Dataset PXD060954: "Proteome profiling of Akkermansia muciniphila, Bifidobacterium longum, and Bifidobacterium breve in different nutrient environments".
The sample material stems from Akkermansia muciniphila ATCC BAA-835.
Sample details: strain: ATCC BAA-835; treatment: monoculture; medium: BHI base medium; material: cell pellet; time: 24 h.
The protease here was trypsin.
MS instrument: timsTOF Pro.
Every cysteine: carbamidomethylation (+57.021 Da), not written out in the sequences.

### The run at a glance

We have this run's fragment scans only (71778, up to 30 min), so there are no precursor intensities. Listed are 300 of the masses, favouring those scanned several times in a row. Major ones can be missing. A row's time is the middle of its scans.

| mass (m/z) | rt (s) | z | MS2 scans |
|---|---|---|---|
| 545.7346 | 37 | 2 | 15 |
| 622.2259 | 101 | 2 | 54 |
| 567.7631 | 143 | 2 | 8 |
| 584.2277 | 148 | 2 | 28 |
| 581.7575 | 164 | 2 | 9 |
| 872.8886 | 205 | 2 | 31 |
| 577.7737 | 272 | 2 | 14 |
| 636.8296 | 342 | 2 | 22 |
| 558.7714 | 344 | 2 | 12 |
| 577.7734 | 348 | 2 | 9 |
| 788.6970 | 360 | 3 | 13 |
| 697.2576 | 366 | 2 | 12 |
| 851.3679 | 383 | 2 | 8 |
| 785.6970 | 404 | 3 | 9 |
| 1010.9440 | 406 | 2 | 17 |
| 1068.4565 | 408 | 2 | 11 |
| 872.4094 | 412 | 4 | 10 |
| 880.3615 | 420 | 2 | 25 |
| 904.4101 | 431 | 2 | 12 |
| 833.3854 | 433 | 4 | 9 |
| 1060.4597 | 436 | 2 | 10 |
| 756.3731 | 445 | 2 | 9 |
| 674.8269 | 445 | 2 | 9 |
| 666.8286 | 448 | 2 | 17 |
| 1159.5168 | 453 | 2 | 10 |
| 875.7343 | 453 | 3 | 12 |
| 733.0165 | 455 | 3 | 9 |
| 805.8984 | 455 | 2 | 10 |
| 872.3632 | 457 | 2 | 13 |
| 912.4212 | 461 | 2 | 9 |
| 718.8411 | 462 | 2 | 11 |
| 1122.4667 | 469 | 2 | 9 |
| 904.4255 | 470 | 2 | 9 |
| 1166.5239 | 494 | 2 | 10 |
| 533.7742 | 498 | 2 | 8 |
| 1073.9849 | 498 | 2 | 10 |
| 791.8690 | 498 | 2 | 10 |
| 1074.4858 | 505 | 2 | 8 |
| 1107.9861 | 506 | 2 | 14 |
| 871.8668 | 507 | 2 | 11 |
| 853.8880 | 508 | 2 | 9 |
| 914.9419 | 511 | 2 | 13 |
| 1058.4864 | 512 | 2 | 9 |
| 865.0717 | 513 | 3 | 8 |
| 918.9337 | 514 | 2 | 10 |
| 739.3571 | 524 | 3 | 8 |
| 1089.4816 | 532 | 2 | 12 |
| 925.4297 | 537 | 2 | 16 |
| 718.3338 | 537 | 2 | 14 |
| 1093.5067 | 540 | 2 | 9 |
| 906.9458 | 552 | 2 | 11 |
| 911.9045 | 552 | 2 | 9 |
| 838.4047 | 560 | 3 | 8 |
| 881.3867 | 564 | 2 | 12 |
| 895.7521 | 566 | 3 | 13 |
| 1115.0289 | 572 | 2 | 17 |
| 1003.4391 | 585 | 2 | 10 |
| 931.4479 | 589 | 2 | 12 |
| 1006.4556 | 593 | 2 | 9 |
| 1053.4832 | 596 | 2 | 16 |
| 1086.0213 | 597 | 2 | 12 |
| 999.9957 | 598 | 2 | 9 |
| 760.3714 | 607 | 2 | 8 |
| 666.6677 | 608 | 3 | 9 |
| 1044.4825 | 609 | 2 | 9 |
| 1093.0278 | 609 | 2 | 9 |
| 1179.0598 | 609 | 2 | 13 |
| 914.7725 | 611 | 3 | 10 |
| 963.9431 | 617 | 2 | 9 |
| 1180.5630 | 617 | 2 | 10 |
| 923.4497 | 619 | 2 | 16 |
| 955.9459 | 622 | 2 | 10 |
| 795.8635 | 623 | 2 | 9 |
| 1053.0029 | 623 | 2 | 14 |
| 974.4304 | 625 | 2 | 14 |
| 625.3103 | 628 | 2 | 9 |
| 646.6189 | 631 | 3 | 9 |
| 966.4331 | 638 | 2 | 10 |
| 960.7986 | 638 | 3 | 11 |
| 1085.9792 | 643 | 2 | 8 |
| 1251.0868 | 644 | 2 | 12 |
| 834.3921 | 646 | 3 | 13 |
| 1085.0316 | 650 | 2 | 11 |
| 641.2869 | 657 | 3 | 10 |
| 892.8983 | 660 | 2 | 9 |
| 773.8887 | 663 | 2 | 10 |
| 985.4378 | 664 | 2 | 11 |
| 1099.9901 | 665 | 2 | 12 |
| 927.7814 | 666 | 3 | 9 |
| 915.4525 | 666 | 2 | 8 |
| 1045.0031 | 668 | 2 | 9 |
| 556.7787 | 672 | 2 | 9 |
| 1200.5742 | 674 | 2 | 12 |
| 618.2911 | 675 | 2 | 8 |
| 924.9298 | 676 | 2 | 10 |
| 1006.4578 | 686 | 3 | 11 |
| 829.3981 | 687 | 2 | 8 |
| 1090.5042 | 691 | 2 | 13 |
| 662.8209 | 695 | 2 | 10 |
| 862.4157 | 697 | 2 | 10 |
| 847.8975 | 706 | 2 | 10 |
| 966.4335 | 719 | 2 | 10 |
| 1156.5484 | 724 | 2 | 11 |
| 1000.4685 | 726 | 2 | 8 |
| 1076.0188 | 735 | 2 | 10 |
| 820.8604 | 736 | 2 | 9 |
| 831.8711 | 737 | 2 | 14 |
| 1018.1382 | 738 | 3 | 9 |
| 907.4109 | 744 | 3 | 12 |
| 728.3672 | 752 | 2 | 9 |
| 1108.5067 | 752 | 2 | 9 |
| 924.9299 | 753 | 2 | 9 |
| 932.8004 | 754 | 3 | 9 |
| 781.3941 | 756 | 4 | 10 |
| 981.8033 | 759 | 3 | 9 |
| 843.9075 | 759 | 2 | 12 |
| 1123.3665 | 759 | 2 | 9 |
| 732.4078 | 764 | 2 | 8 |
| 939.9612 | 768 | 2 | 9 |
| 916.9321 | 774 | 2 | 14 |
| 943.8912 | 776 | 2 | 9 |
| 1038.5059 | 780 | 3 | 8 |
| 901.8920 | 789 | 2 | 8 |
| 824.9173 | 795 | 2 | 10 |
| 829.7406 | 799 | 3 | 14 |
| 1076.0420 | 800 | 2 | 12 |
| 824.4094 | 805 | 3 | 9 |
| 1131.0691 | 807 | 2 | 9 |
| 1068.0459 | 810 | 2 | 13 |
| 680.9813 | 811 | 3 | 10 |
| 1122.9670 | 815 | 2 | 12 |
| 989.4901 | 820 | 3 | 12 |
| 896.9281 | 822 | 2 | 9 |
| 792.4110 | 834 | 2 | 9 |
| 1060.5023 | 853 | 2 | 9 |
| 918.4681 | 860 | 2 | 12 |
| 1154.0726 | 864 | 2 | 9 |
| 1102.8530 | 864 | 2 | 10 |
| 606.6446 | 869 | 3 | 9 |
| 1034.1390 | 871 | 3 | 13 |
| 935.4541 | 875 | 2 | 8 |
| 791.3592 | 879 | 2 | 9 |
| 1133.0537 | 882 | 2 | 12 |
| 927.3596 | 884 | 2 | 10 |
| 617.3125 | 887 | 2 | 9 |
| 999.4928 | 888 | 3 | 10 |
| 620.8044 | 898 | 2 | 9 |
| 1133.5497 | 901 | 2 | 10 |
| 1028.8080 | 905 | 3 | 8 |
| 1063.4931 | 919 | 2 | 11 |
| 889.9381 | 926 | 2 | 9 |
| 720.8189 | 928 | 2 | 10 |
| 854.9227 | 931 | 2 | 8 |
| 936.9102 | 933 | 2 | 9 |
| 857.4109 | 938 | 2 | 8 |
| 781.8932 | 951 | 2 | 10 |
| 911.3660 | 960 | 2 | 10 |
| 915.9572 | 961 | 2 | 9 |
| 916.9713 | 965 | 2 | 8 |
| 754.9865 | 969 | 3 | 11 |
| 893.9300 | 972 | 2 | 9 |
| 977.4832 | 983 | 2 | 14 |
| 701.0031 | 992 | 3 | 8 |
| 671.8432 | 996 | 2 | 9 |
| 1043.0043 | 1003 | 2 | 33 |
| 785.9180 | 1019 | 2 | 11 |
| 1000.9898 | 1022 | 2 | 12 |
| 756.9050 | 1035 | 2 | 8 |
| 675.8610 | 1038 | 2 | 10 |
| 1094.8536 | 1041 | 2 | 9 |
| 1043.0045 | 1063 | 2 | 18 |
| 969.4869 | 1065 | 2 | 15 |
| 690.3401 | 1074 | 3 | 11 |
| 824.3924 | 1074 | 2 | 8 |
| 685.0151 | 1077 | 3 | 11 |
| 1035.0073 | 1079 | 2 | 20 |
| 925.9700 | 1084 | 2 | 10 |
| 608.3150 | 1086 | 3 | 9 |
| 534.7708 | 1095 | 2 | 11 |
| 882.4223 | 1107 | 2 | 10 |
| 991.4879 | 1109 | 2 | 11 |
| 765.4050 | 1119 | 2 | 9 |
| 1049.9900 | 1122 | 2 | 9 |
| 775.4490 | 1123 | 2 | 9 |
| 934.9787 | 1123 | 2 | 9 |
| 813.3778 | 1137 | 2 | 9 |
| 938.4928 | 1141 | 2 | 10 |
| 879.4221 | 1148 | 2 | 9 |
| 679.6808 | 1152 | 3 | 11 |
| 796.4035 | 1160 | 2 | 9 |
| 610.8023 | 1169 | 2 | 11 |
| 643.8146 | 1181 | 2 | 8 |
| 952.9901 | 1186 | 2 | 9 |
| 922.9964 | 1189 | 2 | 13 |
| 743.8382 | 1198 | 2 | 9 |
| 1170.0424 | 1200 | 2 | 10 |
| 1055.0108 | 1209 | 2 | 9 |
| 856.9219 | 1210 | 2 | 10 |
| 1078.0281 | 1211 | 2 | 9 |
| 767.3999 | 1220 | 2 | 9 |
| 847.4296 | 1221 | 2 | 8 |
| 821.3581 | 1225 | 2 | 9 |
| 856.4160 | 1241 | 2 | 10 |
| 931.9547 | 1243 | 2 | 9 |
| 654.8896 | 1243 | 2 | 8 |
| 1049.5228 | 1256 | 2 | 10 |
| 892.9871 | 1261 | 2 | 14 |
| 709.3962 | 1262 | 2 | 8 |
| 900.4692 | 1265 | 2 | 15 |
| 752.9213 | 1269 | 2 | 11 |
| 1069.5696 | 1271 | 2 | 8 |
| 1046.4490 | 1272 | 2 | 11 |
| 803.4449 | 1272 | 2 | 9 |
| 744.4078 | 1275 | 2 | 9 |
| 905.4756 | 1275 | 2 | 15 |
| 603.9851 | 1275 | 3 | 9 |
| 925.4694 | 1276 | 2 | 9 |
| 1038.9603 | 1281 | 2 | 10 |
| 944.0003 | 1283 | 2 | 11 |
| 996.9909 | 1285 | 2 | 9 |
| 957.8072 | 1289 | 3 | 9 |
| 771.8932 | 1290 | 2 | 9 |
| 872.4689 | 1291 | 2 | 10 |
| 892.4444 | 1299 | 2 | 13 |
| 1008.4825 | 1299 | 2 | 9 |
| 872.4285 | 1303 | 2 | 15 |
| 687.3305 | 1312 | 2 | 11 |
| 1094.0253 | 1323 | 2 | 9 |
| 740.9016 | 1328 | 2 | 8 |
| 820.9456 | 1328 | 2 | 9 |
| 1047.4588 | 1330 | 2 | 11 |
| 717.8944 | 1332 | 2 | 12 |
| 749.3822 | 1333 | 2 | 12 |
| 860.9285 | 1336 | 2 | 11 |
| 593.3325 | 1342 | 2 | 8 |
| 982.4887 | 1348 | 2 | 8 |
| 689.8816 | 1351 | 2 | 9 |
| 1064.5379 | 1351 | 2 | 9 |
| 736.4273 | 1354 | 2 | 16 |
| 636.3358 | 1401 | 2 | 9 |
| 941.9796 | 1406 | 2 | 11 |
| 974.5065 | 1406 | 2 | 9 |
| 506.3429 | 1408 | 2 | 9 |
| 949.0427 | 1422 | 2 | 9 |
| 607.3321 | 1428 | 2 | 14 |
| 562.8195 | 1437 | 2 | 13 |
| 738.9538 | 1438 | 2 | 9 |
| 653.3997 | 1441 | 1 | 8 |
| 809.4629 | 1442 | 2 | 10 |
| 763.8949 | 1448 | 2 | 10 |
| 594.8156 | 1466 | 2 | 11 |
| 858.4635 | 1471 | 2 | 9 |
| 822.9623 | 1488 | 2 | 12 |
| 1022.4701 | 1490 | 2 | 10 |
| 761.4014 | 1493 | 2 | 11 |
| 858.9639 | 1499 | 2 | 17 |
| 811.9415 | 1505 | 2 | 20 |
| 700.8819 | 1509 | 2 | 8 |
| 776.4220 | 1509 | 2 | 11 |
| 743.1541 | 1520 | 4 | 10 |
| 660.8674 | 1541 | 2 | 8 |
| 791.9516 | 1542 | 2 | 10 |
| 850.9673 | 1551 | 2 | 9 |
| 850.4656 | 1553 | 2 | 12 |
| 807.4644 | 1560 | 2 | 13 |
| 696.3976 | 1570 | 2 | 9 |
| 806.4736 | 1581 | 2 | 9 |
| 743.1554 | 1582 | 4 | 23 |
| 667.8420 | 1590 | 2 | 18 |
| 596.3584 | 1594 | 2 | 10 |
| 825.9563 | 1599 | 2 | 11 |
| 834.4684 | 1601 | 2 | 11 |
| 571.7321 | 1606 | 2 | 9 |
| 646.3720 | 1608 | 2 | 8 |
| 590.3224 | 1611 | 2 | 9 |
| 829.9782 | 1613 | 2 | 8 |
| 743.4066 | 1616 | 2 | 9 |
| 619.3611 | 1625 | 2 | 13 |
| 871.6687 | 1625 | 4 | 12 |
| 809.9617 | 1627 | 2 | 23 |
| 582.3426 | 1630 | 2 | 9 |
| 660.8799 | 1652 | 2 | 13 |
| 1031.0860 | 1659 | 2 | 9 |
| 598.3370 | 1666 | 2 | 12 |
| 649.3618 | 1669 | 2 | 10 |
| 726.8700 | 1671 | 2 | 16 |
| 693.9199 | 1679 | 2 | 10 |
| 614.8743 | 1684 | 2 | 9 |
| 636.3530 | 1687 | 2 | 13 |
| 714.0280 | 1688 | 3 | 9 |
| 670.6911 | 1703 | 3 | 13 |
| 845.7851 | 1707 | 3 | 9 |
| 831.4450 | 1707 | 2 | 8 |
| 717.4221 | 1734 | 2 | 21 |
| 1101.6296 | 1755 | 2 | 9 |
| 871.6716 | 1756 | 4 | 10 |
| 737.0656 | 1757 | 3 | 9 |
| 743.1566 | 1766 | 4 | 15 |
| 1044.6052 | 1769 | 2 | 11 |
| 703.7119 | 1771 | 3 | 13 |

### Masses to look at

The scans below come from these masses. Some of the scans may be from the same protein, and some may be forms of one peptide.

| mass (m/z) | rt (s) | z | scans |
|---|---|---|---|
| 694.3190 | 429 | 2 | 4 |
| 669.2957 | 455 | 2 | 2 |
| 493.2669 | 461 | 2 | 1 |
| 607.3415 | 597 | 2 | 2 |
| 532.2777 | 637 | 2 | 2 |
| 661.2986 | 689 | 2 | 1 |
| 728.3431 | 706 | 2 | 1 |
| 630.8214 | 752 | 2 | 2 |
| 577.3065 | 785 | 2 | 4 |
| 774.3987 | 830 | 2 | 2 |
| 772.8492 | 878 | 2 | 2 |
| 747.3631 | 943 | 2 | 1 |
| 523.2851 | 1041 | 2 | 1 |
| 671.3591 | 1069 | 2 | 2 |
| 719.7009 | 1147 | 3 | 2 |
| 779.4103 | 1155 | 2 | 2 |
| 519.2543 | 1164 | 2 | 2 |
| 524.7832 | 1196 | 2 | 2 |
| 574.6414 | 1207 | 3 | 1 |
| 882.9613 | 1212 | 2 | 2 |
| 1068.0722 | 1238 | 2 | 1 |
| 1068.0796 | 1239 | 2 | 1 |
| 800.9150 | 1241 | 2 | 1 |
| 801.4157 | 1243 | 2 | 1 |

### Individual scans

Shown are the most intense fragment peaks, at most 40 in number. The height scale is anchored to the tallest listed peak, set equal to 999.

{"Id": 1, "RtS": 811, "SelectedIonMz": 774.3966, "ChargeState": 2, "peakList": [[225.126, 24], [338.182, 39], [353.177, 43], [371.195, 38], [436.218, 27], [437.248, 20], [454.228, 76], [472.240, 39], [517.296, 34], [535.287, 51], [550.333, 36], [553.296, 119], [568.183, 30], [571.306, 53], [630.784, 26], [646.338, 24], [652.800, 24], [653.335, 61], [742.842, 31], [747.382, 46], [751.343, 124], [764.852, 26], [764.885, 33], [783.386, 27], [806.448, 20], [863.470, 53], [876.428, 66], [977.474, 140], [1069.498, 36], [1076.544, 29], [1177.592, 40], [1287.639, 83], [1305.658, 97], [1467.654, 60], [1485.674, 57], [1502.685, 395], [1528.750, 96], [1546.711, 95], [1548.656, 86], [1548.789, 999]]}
Top candidate: ELQTVTETELEQK, probability 90%
Protein: Outer membrane protein-like protein (Amuc_1061, B2UR02)
Assignments: 225.13 is b2-H2O+, 353.18 is b3-H2O+, 371.20 is b3+, 454.23 is b4-H2O+, 472.24 is b4+, 517.30 is y4+, 553.30 is b5-H2O+, 571.31 is b5+, 646.34 is y5+, 653.34 is y11++, 747.38 is y6+, 783.39 is b7-H2O+, 876.43 is y7+, 977.47 is y8+, 1076.54 is y9+, 1177.59 is y10+, 1287.64 is y11-H2O+, 1305.66 is y11+

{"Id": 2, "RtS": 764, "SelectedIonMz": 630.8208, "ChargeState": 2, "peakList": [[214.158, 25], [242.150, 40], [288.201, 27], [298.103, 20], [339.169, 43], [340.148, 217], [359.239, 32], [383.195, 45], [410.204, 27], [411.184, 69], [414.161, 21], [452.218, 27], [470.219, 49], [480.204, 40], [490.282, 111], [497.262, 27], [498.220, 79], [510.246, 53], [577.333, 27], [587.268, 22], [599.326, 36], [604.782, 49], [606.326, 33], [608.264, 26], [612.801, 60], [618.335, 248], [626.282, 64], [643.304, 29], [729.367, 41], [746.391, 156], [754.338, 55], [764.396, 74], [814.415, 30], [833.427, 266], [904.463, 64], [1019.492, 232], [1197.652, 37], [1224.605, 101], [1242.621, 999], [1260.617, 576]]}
Top candidate: QLDASQQMALR, probability 99%
Protein: Outer membrane protein-like protein (Amuc_1061, B2UR02)
Assignments: 214.16 is a2+, 242.15 is b2+, 288.20 is y2+, 339.17 is b3-H2O+, 340.15 is b3-NH3+, 359.24 is y3+, 410.20 is b4-H2O+, 411.18 is b4-NH3+, 490.28 is y4+, 498.22 is b5-NH3+, 510.25 is y9++, 618.34 is y5+, 626.28 is b6-NH3+, 643.30 is b6+, 729.37 is y6-NH3+, 746.39 is y6+, 754.34 is b7-NH3+, 833.43 is y7+, 904.46 is y8+, 1019.49 is y9+

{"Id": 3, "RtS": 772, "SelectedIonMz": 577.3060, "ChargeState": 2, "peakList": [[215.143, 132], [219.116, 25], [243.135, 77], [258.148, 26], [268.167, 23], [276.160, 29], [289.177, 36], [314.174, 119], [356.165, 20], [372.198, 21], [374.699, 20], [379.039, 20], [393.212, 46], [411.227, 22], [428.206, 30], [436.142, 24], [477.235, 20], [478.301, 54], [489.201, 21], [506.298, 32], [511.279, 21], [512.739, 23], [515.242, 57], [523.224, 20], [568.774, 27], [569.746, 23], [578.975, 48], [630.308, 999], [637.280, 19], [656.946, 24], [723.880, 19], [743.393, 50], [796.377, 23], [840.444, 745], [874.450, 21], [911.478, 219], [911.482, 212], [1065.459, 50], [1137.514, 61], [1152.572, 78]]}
Top candidate: ELAPIPEQEK, probability 99%
Protein: Uncharacterized protein (Amuc_1704, B2UMG6)
Assignments: 243.14 is b2+, 258.15 is y2-H2O+, 276.16 is y2+, 314.17 is b3+, 372.20 is y6++, 393.21 is b4-H2O+, 411.23 is b4+, 506.30 is b5-H2O+, 515.24 is y4-H2O+, 630.31 is y5+, 743.39 is y6+, 840.44 is y7+, 911.48 is y8+

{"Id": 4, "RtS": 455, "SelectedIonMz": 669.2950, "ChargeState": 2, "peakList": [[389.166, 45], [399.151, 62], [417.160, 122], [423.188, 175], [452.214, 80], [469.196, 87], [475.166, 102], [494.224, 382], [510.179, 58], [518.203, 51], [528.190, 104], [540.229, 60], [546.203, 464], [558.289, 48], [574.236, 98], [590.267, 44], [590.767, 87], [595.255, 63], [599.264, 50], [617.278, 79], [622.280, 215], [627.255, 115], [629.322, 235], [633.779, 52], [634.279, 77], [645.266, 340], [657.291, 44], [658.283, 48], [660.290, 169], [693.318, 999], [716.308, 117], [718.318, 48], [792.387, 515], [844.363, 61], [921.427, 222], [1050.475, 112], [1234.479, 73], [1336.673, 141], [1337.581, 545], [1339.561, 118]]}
Top candidate: ASEEEVAQAM[Oxidation]EK, probability 99%
Protein: Uncharacterized protein (Amuc_1704, B2UMG6)
Assignments: 389.17 is a4+, 399.15 is b4-H2O+, 417.16 is b4+, 423.19 is y3+, 452.21 is y8-H2O++, 475.17 is int. SEEE, 494.22 is y4+, 518.20 is a5+, 528.19 is b5-H2O+, 546.20 is b5+, 590.27 is y10++, 617.28 is a6+, 622.28 is y5+, 627.26 is b6-H2O+, 629.32 is y6-CH4SO+, 633.78 is y11++, 634.28 is y11++ M+1, 645.27 is b6+, 660.29 is precursor-H2O++, 693.32 is y6+, 716.31 is b7+, 792.39 is y7+, 844.36 is b8+, 921.43 is y8+, 1050.48 is y9+, 1337.58 is precursor+

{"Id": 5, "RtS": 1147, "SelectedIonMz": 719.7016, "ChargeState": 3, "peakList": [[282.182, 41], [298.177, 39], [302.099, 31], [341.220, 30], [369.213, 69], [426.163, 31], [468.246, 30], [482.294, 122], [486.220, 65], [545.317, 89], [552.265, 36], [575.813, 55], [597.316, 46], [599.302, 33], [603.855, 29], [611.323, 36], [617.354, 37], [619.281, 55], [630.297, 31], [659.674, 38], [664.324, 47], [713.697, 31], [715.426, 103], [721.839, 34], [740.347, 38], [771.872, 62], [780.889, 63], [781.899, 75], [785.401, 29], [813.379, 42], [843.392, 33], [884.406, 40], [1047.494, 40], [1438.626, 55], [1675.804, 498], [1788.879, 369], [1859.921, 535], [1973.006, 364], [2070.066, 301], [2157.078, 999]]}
Top candidate: SPLALDSRPSSDTDVAWALR, probability 90%
Protein: Oxidoreductase domain protein (Amuc_1216, B2URF6)
Assignments: 282.18 is int. PLA, 298.18 is b3+, 341.22 is a4+, 369.21 is b4+, 482.29 is b5+, 545.32 is y4+, 597.32 is b6+, 664.32 is b13++, 713.70 is precursor-H2O+++, 715.43 is y6+, 721.84 is b14++, 771.87 is y14-H2O++, 780.89 is y14++, 1675.80 is y15+, 1788.88 is y16+, 1859.92 is y17+, 1973.01 is y18+, 2070.07 is y19+, 2157.08 is precursor+
Likely co-fragmented peptide: GEDALIVYDDLSK, 2+, precursor 719.36. Ions: 302.10 is b3+, 486.22 is b5+, 599.30 is b6+, 740.35 is y6+

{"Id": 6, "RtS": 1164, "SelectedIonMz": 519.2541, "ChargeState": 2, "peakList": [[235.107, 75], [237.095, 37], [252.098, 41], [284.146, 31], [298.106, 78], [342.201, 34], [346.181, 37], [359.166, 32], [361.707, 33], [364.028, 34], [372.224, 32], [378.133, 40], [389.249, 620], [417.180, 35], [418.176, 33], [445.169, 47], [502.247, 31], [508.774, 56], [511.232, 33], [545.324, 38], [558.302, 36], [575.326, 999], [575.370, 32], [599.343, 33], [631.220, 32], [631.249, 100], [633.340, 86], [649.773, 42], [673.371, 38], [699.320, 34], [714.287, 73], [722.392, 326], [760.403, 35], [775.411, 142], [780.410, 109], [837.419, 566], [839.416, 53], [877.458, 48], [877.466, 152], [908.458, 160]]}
Top candidate: EADFWTLR, probability 99%
Protein: Outer membrane protein-like protein (Amuc_1061, B2UR02)
Assignments: 298.11 is b3-H2O+, 372.22 is y3-NH3+, 389.25 is y3+, 445.17 is b4-H2O+, 558.30 is y4-NH3+, 575.33 is y4+, 631.25 is b5-H2O+, 722.39 is y5+, 837.42 is y6+, 908.46 is y7+

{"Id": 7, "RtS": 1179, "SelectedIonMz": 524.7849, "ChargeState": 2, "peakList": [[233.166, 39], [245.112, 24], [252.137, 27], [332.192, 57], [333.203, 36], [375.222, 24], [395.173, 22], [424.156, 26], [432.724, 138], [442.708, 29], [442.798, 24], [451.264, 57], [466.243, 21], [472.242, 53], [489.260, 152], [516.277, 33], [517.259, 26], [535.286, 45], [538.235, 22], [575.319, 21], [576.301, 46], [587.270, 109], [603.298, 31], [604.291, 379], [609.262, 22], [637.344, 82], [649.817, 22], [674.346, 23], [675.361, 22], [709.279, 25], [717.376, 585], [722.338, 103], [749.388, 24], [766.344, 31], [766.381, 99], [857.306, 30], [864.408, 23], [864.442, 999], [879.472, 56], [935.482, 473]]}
Top candidate: LAFLDNLDK, probability 99%
Protein: Outer membrane protein-like protein (Amuc_1061, B2UR02)
Assignments: 245.11 is y2-NH3+, 332.19 is b3+, 375.22 is y3+, 432.72 is y7++, 472.24 is y4-NH3+, 489.26 is y4+, 516.28 is precursor-NH3++, 587.27 is y5-NH3+, 604.29 is y5+, 674.35 is b6+, 717.38 is y6+, 864.44 is y7+, 935.48 is y8+

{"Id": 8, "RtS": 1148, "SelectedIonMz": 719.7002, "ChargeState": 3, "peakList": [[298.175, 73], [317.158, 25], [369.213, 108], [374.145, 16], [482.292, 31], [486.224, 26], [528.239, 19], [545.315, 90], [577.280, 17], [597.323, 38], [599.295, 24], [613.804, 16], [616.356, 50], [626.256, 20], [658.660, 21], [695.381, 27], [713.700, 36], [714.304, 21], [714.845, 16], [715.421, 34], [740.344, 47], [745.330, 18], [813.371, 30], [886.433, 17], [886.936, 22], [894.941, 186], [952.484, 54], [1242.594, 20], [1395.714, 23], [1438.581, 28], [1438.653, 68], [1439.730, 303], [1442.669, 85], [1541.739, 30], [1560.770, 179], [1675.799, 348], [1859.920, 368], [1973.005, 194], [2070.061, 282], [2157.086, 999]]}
Same precursor as scan 5 and at about the same time. Shared peaks include scan 5's b5+, b6+, y4+, y6+, y15+, y17+, y18+ and y19+.
Top candidate: SPLALDSRPSSDTDVAWALR, probability 99%
Protein: Oxidoreductase domain protein (Amuc_1216, B2URF6)
Assignments: 298.18 is b3+, 369.21 is b4+, 482.29 is b5+, 545.32 is y4+, 597.32 is b6+, 613.80 is b12++, 616.36 is y5+, 713.70 is precursor-H2O+++, 715.42 is y6+, 886.43 is y16-NH3++, 886.94 is y16-NH3++ M+1, 894.94 is y16++, 1442.67 is b14+, 1541.74 is b15+, 1560.77 is y14+, 1675.80 is y15+, 1859.92 is y17+, 1973.01 is y18+, 2070.06 is y19+, 2157.09 is precursor+

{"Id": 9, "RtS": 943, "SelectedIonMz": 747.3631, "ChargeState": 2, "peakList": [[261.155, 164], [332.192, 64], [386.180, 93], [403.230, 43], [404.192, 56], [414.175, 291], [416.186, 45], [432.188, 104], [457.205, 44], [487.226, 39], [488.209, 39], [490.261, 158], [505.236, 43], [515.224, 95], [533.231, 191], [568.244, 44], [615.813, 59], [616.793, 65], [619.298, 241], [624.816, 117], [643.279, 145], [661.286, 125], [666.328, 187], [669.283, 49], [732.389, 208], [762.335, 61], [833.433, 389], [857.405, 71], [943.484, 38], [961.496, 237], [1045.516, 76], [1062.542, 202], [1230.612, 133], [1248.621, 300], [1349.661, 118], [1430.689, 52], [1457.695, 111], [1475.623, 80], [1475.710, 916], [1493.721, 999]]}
Top candidate: SGTWTQTLESAANK, probability 99%
Protein: Oxidoreductase domain protein (Amuc_1216, B2URF6)
Assignments: 261.16 is y2+, 332.19 is y3+, 403.23 is y4+, 404.19 is a4+, 414.18 is b4-H2O+, 432.19 is b4+, 490.26 is y5+, 515.22 is b5-H2O+, 533.23 is b5+, 615.81 is y11-H2O++, 619.30 is y6+, 624.82 is y11++, 643.28 is b6-H2O+, 661.29 is b6+, 666.33 is y12-H2O++, 732.39 is y7+, 762.34 is b7+, 833.43 is y8+, 857.41 is b8-H2O+, 943.48 is y9-H2O+, 961.50 is y9+, 1045.52 is y10-NH3+, 1062.54 is y10+, 1230.61 is y11-H2O+, 1248.62 is y11+, 1349.66 is y12+, 1493.72 is precursor+

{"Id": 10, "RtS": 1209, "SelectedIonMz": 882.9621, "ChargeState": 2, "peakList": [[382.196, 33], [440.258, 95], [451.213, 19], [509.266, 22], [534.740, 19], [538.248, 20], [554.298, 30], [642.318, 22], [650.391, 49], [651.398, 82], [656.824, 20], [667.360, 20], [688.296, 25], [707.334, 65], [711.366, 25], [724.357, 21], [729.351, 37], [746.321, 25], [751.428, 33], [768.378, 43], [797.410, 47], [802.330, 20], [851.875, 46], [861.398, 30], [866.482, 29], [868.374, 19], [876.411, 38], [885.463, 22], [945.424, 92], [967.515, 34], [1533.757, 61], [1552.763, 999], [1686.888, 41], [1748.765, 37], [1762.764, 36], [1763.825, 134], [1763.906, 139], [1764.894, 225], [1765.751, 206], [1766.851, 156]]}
Top candidate: LVPEDLTMDTPLPPAR, probability 90%
Protein: Oxidoreductase domain protein (Amuc_1216, B2URF6)
Assignments: 440.26 is y4+, 650.39 is y6+, 667.36 is b6+, 751.43 is y7+, 768.38 is y14-NH3++, 866.48 is y8+, 1552.76 is y14+

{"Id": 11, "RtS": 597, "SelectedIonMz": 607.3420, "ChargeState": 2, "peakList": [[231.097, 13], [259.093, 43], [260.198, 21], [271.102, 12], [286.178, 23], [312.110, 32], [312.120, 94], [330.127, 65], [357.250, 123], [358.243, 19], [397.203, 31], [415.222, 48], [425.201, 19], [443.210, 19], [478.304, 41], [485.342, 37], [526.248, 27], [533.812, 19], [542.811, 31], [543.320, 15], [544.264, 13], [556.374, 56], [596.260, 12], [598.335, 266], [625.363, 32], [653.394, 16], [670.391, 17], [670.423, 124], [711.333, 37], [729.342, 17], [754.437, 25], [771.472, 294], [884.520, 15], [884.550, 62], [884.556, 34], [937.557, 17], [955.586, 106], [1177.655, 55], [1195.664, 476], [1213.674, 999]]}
Top candidate: EEALTNAKPLK, probability 99%
Protein: Oxidoreductase domain protein (Amuc_1216, B2URF6)
Assignments: 231.10 is a2+, 259.09 is b2+, 260.20 is y2+, 286.18 is int. ALT, 312.12 is b3-H2O+, 330.13 is b3+, 357.25 is y3+, 425.20 is b4-H2O+, 443.21 is b4+, 478.30 is y9++, 485.34 is y4+, 526.25 is b5-H2O+, 533.81 is y10-H2O++, 542.81 is y10++, 544.26 is b5+, 556.37 is y5+, 598.34 is precursor-H2O++, 653.39 is y6-NH3+, 670.42 is y6+, 711.33 is b7-H2O+, 729.34 is b7+, 754.44 is y7-NH3+, 771.47 is y7+, 884.56 is y8+, 955.59 is y9+, 1213.67 is precursor+

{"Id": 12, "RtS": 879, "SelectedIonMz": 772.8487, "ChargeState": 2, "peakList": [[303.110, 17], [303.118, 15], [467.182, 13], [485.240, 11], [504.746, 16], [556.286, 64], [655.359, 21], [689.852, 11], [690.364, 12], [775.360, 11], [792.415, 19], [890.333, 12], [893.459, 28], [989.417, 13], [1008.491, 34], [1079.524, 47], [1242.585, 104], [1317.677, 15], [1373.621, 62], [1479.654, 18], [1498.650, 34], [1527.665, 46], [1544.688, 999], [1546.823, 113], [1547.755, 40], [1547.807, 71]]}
Top candidate: GNMYADTHVAFYR, probability 99%
Protein: Oxidoreductase domain protein (Amuc_1216, B2URF6)
Assignments: 303.11 is b3+, 504.75 is y8++, 556.29 is y4+, 655.36 is y5+, 792.42 is y6+, 890.33 is b8+, 893.46 is y7+, 989.42 is b9+, 1008.49 is y8+, 1079.52 is y9+, 1242.59 is y10+, 1373.62 is y11+, 1544.69 is precursor+

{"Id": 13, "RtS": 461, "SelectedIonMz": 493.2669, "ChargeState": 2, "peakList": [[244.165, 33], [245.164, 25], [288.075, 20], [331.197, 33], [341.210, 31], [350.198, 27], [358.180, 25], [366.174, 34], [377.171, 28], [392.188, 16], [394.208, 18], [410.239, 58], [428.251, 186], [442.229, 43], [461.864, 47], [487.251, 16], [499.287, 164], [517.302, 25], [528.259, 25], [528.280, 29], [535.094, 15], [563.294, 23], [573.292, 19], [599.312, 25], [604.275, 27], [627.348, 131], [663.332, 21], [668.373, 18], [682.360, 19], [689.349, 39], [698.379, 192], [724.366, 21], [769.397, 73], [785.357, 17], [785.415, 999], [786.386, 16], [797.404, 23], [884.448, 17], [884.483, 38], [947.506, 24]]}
Top candidate: TVSAQAPSPK, probability 99%
Protein: Uncharacterized protein (Amuc_1704, B2UMG6)
Assignments: 244.17 is y2+, 331.20 is y3+, 410.24 is y4-H2O+, 428.25 is y4+, 487.25 is b5+, 499.29 is y5+, 627.35 is y6+, 698.38 is y7+, 724.37 is b8-H2O+, 785.42 is y8+, 884.48 is y9+

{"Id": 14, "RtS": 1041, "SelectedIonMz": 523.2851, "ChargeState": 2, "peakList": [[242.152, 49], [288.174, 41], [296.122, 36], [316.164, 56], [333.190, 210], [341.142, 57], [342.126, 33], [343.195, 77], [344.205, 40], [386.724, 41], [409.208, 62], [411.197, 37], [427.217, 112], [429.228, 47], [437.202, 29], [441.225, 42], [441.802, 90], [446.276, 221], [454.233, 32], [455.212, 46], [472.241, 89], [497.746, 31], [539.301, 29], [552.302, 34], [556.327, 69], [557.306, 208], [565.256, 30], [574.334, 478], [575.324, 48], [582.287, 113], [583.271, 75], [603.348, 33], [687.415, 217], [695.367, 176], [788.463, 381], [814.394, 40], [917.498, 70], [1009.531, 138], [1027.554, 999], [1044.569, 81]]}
Top candidate: QETIQLWK, probability 99%
Protein: Outer membrane protein-like protein (Amuc_1061, B2UR02)
Assignments: 316.16 is y2-NH3+, 333.19 is y2+, 341.14 is b3-H2O+, 342.13 is b3-NH3+, 343.20 is int. TIQ, 446.28 is y3+, 454.23 is b4-H2O+, 455.21 is b4-NH3+, 472.24 is b4+, 557.31 is y4-NH3+, 574.33 is y4+, 582.29 is b5-H2O+, 583.27 is b5-NH3+, 687.42 is y5+, 695.37 is b6-H2O+, 788.46 is y6+, 917.50 is y7+

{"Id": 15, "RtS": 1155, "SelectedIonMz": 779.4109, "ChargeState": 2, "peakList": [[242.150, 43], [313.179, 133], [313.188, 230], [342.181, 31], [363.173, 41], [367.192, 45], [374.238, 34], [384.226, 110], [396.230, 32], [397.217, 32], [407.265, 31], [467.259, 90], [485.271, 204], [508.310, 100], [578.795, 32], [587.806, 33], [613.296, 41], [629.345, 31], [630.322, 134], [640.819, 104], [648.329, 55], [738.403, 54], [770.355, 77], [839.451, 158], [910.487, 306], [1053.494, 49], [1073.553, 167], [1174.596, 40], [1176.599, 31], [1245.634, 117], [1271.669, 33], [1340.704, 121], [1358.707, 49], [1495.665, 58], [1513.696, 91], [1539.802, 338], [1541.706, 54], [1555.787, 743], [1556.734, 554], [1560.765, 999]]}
Top candidate: AQLATYATTETLFK, probability 99%
Protein: Outer membrane protein-like protein (Amuc_1061, B2UR02)
Assignments: 313.19 is b3+, 367.19 is b4-NH3+, 384.23 is b4+, 407.27 is y3+, 467.26 is b5-H2O+, 485.27 is b5+, 508.31 is y4+, 578.80 is y10-H2O++, 587.81 is y10++, 630.32 is b6-H2O+, 648.33 is b6+, 738.40 is y6+, 839.45 is y7+, 910.49 is y8+, 1073.55 is y9+, 1174.60 is y10+, 1245.63 is y11+, 1340.70 is y12-H2O+, 1358.71 is y12+

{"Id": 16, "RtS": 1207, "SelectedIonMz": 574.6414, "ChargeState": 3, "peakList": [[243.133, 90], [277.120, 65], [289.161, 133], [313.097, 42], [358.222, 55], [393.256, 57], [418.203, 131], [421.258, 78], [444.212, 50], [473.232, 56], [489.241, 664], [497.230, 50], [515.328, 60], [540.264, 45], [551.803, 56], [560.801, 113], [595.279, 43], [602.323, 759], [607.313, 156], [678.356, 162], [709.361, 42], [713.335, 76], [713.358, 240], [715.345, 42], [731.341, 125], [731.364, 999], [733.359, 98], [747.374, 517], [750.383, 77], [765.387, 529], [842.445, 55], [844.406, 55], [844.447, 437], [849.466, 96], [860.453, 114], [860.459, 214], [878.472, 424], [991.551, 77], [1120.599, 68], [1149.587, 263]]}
Top candidate: LHGIGEASLLELAENR, probability 99%
Protein: Outer membrane protein-like protein (Amuc_1061, B2UR02)
Assignments: 243.13 is int. LE, 289.16 is y2+, 393.26 is a4+, 418.20 is y3+, 421.26 is b4+, 489.24 is y4+, 551.80 is b11-H2O++, 560.80 is b11++, 602.32 is y5+, 607.31 is b6+, 678.36 is b7+, 713.36 is y6-H2O+, 731.36 is y6+, 747.37 is b8-H2O+, 765.39 is b8+, 844.45 is y7+, 860.46 is b9-H2O+, 878.47 is b9+, 991.55 is b10+, 1120.60 is b11+

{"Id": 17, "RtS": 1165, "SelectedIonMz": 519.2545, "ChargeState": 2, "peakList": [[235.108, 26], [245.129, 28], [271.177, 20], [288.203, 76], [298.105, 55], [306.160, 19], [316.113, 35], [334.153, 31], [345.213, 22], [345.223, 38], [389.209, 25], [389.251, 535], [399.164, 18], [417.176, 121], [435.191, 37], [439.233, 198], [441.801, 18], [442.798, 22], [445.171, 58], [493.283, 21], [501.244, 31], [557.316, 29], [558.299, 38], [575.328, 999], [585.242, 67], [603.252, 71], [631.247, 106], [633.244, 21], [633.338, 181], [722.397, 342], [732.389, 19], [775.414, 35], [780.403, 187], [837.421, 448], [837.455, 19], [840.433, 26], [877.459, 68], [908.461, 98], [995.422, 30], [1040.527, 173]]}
The same precursor as scan 6 and at about the same time. Shared peaks include that scan's y3+, y4+, y5+, y6+ and y7+.
Top candidate: EADFWTLR, probability 99%
Protein: Outer membrane protein-like protein (Amuc_1061, B2UR02)
Assignments: 271.18 is y2-NH3+, 288.20 is y2+, 298.11 is b3-H2O+, 306.16 is int. FW-CO, 316.11 is b3+, 334.15 is int. FW, 389.25 is y3+, 445.17 is b4-H2O+, 557.32 is y4-H2O+, 558.30 is y4-NH3+, 575.33 is y4+, 631.25 is b5-H2O+, 722.40 is y5+, 837.42 is y6+, 908.46 is y7+

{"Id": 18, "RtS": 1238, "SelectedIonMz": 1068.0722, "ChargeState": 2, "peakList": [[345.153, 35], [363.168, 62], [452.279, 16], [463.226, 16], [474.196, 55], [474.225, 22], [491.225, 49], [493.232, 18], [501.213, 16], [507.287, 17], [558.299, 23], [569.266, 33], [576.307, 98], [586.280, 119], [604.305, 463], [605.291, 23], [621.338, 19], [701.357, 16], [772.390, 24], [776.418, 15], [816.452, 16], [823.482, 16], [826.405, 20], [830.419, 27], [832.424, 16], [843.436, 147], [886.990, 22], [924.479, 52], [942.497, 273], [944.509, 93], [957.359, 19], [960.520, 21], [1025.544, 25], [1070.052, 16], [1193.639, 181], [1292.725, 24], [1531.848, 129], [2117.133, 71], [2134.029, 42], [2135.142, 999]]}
Top candidate: QSFQLPAAVPAPGPSALTASPK, probability 90%
Protein: Outer membrane protein-like protein (Amuc_1061, B2UR02)
Assignments: 345.15 is b3-H2O+, 363.17 is b3+, 463.23 is a4+, 474.20 is b4-NH3+, 491.23 is b4+, 507.29 is int. PAAVPA, 576.31 is a5+, 604.31 is b5+, 701.36 is b6+, 772.39 is b7+, 826.41 is b8-NH3+, 843.44 is b8+, 886.99 is y19++, 924.48 is b9-H2O+, 942.50 is b9+, 960.52 is y20++, 1025.54 is y11+, 1193.64 is y13+, 1292.73 is y14+, 1531.85 is y17+, 2135.14 is precursor+

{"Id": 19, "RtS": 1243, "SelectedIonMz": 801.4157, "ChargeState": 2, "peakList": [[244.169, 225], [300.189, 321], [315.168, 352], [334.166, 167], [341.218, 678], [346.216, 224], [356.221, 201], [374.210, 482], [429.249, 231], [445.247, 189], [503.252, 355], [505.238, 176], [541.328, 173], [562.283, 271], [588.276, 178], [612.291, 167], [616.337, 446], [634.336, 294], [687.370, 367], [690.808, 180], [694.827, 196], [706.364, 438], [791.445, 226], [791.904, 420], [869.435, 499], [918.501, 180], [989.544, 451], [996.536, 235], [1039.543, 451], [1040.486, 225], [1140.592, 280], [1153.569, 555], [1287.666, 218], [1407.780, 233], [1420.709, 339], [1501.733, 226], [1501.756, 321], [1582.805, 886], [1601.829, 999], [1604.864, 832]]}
Top candidate: VLSFDGLYYTTPPK selected as M+1, probability 99%
Protein: Oxidoreductase domain protein (Amuc_1216, B2URF6)
Assignments: 244.17 is y2+, 300.19 is b3+, 341.22 is y3+, 429.25 is b4-H2O+, 562.28 is b5+, 694.83 is y12++, 706.36 is y6+, 791.90 is precursor-H2O++, 869.44 is y7+, 1039.54 is y9+, 1040.49 is b9-H2O+, 1501.76 is y13+

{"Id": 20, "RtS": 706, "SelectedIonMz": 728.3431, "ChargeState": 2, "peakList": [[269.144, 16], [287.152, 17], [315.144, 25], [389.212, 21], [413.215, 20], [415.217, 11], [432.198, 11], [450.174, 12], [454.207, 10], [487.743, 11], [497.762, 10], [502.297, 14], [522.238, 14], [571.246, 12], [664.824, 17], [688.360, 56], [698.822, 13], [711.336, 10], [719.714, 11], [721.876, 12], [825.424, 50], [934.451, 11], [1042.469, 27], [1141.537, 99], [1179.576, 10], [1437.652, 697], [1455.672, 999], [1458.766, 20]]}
Top candidate: QWVGCHGEIVDR, probability 99%
Protein: Oxidoreductase domain protein (Amuc_1216, B2URF6)
Assignments: 287.15 is a2+, 315.14 is b2+, 389.21 is y3+, 413.22 is y7++, 454.21 is b4-NH3+, 502.30 is y4+, 688.36 is y6+, 825.42 is y7+, 1042.47 is y9+, 1141.54 is y10+, 1455.67 is precursor+

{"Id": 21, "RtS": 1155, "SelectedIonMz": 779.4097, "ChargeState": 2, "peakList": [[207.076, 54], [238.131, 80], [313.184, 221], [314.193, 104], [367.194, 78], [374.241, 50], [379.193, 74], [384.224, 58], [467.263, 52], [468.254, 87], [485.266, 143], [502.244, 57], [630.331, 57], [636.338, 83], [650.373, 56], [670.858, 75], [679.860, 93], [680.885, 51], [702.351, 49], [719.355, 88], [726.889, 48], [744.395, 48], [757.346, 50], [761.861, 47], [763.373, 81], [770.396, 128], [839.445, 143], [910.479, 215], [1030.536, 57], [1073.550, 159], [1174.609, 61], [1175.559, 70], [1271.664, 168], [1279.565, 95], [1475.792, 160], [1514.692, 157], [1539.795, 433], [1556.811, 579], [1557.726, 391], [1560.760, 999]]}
The same precursor as scan 15 and at about the same time. Recurring here: scan 15's b3+, b4+, b5+, y7+, y8+, y9+ and y10+.
Top candidate: AQLATYATTETLFK, probability 90%
Protein: Outer membrane protein-like protein (Amuc_1061, B2UR02)
Assignments: 313.18 is b3+, 367.19 is b4-NH3+, 384.22 is b4+, 467.26 is b5-H2O+, 468.25 is b5-NH3+, 485.27 is b5+, 630.33 is b6-H2O+, 670.86 is y12-H2O++, 679.86 is y12++, 702.35 is b7-NH3+, 719.36 is b7+, 770.40 is precursor-H2O++, 839.45 is y7+, 910.48 is y8+, 1073.55 is y9+, 1174.61 is y10+

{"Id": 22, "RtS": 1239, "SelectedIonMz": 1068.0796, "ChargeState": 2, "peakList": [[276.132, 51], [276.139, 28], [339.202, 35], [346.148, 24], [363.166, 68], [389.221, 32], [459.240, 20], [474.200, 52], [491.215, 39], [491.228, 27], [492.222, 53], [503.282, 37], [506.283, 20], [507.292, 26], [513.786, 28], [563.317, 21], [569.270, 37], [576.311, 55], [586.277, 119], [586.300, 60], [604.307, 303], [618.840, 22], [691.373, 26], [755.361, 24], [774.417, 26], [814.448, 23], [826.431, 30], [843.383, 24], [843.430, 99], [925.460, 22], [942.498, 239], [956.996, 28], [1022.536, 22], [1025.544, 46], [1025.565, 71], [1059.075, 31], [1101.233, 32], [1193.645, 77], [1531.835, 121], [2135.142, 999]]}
Same precursor as scan 18 and at about the same time. Recurring here: scan 18's b3+, b4+, b5+, b8+, b9+, y11+, y13+ and y17+.
Top candidate: QSFQLPAAVPAPGPSALTASPK, probability 90%
Protein: Outer membrane protein-like protein (Amuc_1061, B2UR02)
Assignments: 276.13 is int. FQ, 339.20 is int. QLP, 363.17 is b3+, 474.20 is b4-NH3+, 491.23 is b4+, 503.28 is y5+, 507.29 is int. PAAVPA, 576.31 is a5+, 586.30 is b5-H2O+, 604.31 is b5+, 755.36 is b7-NH3+, 814.45 is y18-NH3++, 843.43 is b8+, 925.46 is b9-NH3+, 942.50 is b9+, 1022.54 is b10-NH3+, 1025.57 is y11+, 1059.08 is precursor-H2O++, 1193.65 is y13+, 1531.84 is y17+, 2135.14 is precursor+

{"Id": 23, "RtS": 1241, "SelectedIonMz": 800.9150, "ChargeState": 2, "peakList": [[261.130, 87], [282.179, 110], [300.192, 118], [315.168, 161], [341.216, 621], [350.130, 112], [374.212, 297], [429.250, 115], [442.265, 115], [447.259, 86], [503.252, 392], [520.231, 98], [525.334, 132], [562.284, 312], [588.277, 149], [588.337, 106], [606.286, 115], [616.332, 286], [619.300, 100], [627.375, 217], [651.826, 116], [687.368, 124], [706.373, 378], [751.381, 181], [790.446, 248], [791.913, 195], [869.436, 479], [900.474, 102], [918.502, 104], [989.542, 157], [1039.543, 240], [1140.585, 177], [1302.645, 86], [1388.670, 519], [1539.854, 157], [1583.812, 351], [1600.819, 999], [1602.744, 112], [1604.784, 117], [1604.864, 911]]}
Top candidate: VLSFDGLYYTTPPK, probability 99%
Protein: Oxidoreductase domain protein (Amuc_1216, B2URF6)
Assignments: 282.18 is b3-H2O+, 300.19 is b3+, 341.22 is y3+, 429.25 is b4-H2O+, 442.27 is y4+, 447.26 is b4+, 562.28 is b5+, 619.30 is b6+, 706.37 is y6+, 751.38 is y13++, 791.91 is precursor-H2O++, 869.44 is y7+, 1039.54 is y9+, 1388.67 is y12+, 1600.82 is precursor+

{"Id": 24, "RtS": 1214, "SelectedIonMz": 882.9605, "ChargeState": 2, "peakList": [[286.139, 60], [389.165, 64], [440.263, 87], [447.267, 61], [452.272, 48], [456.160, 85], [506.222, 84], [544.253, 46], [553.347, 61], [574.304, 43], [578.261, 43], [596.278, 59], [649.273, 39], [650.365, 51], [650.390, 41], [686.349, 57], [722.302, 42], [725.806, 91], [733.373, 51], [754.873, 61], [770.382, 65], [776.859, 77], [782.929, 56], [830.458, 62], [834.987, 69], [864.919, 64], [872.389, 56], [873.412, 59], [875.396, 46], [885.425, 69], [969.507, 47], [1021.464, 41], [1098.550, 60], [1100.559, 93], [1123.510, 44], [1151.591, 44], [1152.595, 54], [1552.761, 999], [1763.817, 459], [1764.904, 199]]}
Same precursor as scan 10 and at about the same time. Recurring here: scan 10's y4+, y6+ and y14+.
Top candidate: LVPEDLTMDTPLPPAR, probability 90%
Protein: Oxidoreductase domain protein (Amuc_1216, B2URF6)
Assignments: 440.26 is y4+, 553.35 is y5+, 650.39 is y6+, 1098.55 is y10+, 1552.76 is y14+, 1764.90 is precursor+

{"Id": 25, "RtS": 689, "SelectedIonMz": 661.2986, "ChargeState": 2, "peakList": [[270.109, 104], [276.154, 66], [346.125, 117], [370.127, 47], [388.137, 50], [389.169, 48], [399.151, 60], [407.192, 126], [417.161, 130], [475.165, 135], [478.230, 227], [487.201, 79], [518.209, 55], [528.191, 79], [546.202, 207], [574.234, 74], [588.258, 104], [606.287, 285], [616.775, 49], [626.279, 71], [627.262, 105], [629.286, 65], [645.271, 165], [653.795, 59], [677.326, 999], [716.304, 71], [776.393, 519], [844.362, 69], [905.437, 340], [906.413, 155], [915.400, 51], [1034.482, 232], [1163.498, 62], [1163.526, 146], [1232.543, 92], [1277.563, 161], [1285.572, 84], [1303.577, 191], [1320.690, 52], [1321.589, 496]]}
Against scan 4, the neutral mass is about 15.99 Da lighter. Recurring here: that scan's b4+, b5+, b6+, b7+ and b8+. Moved by the same mass: scan 4's y3+ to 407.19, y4+ to 478.23, y5+ to 606.29, y6+ to 677.33, y7+ to 776.39.
Top candidate: ASEEEVAQAMEK, probability 99%
Protein: Uncharacterized protein (Amuc_1704, B2UMG6)
Assignments: 270.11 is b3-H2O+, 276.15 is y2+, 346.13 is int. SEE, 388.14 is int. EEE, 399.15 is b4-H2O+, 407.19 is y3+, 417.16 is b4+, 475.17 is int. SEEE, 478.23 is y4+, 487.20 is int. EEEV, 518.21 is a5+, 528.19 is b5-H2O+, 546.20 is b5+, 606.29 is y5+, 616.78 is y11-H2O++, 627.26 is b6-H2O+, 645.27 is b6+, 677.33 is y6+, 716.30 is b7+, 776.39 is y7+, 844.36 is b8+, 905.44 is y8+, 915.40 is b9+, 1034.48 is y9+, 1163.53 is y10+, 1232.54 is y11-H2O+, 1321.59 is precursor+

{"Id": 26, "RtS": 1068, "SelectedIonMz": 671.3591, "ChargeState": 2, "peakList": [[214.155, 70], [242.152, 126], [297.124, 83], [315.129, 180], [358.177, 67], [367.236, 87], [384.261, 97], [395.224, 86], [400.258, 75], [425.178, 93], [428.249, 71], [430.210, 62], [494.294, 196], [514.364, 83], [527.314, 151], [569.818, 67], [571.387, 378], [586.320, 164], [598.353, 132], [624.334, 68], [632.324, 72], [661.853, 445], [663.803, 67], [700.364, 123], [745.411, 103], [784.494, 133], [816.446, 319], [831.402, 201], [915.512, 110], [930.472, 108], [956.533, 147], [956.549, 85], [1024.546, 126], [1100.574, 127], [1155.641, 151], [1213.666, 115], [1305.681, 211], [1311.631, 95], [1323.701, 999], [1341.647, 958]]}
Top candidate: QIGLVMNPDLNK, probability 99%
Protein: Outer membrane protein-like protein (Amuc_1061, B2UR02)
Assignments: 214.16 is a2+, 242.15 is b2+, 395.22 is b4-NH3+, 494.29 is b5-NH3+, 586.32 is y5+, 700.36 is y6+, 831.40 is y7+, 930.47 is y8+, 1100.57 is y10+, 1213.67 is y11+
Likely co-fragmented peptide: SVIQVAIEEQVK, 2+, precursor 671.88. Ions: 428.25 is b4+, 598.35 is b6+, 632.32 is y5+, 745.41 is y6+, 816.45 is y7+, 915.51 is y8+

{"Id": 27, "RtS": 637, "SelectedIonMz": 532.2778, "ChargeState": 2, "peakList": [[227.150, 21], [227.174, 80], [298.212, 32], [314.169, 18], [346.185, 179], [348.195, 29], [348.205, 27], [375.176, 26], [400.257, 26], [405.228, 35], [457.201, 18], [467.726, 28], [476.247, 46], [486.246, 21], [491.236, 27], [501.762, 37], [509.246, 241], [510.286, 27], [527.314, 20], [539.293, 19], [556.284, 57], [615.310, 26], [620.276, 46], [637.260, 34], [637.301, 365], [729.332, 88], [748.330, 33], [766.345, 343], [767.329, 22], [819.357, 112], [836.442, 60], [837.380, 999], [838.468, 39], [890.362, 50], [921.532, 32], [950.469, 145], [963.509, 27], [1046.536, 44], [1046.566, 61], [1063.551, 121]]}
Top candidate: LLAEQYGNR, probability 99%
Protein: Oxidoreductase domain protein (Amuc_1216, B2URF6)
Assignments: 227.17 is b2+, 298.21 is b3+, 314.17 is int. LAE, 346.19 is y3+, 491.24 is y4-H2O+, 509.25 is y4+, 620.28 is y5-NH3+, 637.30 is y5+, 748.33 is y6-H2O+, 766.35 is y6+, 837.38 is y7+, 950.47 is y8+, 1063.55 is precursor+

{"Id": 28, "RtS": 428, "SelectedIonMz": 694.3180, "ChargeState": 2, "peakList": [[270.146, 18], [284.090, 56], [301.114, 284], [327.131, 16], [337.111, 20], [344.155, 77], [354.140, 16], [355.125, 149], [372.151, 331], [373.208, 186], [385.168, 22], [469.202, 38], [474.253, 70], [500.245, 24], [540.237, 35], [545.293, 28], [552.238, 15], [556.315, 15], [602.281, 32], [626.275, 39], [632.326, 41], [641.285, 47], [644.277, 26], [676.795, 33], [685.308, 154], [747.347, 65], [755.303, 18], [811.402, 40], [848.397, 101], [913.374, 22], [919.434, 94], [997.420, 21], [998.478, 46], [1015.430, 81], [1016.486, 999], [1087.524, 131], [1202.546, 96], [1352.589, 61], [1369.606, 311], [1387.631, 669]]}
Top candidate: GQDAPATDSATPEK, probability 99%
Protein: Uncharacterized protein (Amuc_1704, B2UMG6)
Assignments: 270.15 is int. PAT, 284.09 is b3-NH3+, 301.11 is b3+, 344.16 is a4+, 354.14 is b4-H2O+, 355.13 is b4-NH3+, 372.15 is b4+, 373.21 is y3+, 385.17 is int. PATD, 469.20 is b5+, 474.25 is y4+, 540.24 is b6+, 545.29 is y5+, 632.33 is y6+, 641.29 is b7+, 685.31 is precursor-H2O++, 747.35 is y7+, 848.40 is y8+, 919.43 is y9+, 997.42 is b11-H2O+, 998.48 is y10-H2O+, 1015.43 is b11+, 1016.49 is y10+, 1087.52 is y11+, 1202.55 is y12+, 1387.63 is precursor+

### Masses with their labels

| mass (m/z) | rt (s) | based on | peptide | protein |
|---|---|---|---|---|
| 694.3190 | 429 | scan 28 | GQDAPATDSATPEK | Uncharacterized protein (B2UMG6) |
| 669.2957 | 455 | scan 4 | ASEEEVAQAM[Oxidation]EK | Uncharacterized protein (B2UMG6) |
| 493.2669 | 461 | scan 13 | TVSAQAPSPK | Uncharacterized protein (B2UMG6) |
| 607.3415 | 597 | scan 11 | EEALTNAKPLK | Oxidoreductase domain protein (B2URF6) |
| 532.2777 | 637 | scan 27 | LLAEQYGNR | Oxidoreductase domain protein (B2URF6) |
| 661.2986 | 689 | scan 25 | ASEEEVAQAMEK | Uncharacterized protein (B2UMG6) |
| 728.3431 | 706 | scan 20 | QWVGCHGEIVDR | Oxidoreductase domain protein (B2URF6) |
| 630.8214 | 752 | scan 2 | QLDASQQMALR | Outer membrane protein-like protein (B2UR02) |
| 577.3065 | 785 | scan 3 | ELAPIPEQEK | Uncharacterized protein (B2UMG6) |
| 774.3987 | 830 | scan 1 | ELQTVTETELEQK | Outer membrane protein-like protein (B2UR02) |
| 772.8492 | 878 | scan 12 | GNMYADTHVAFYR | Oxidoreductase domain protein (B2URF6) |
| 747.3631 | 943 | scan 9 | SGTWTQTLESAANK | Oxidoreductase domain protein (B2URF6) |
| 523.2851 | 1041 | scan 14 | QETIQLWK | Outer membrane protein-like protein (B2UR02) |
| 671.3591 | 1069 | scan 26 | QIGLVMNPDLNK | Outer membrane protein-like protein (B2UR02) |
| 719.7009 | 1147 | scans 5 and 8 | SPLALDSRPSSDTDVAWALR | Oxidoreductase domain protein (B2URF6) |
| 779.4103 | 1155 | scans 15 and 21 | AQLATYATTETLFK | Outer membrane protein-like protein (B2UR02) |
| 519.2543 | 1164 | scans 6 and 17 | EADFWTLR | Outer membrane protein-like protein (B2UR02) |
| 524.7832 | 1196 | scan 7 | LAFLDNLDK | Outer membrane protein-like protein (B2UR02) |
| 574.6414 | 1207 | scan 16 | LHGIGEASLLELAENR | Outer membrane protein-like protein (B2UR02) |
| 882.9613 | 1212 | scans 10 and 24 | LVPEDLTMDTPLPPAR | Oxidoreductase domain protein (B2URF6) |
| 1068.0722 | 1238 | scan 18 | QSFQLPAAVPAPGPSALTASPK | Outer membrane protein-like protein (B2UR02) |
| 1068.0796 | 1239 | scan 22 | QSFQLPAAVPAPGPSALTASPK | Outer membrane protein-like protein (B2UR02) |
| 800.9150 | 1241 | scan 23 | VLSFDGLYYTTPPK | Oxidoreductase domain protein (B2URF6) |
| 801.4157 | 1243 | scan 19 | VLSFDGLYYTTPPK selected as M+1 | Oxidoreductase domain protein (B2URF6) |

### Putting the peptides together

- Scans 1, 2, 6, 7, 14, 15, 16, 17, 18, 21, 22 and 26: 9 peptides of Outer membrane protein-like protein (Amuc_1061, B2UR02). These scans cover residues 55-66, 130-137, 205-217, 240-261, 264-277, 332-339, 347-357, 379-394 and 402-410 of its 426 residues.
- Scans 3, 4, 13, 25 and 28: 4 peptides of Uncharacterized protein (Amuc_1704, B2UMG6). These scans cover residues 411-432, 462-471 and 484-497 of its 547 residues.
- Scans 5, 8, 9, 10, 11, 12, 19, 20, 23, 24 and 27: 8 peptides of Oxidoreductase domain protein (Amuc_1216, B2URF6). These scans cover residues 31-41, 84-92, 198-231, 304-315, 344-356, 360-373 and 402-417 of its 425 residues.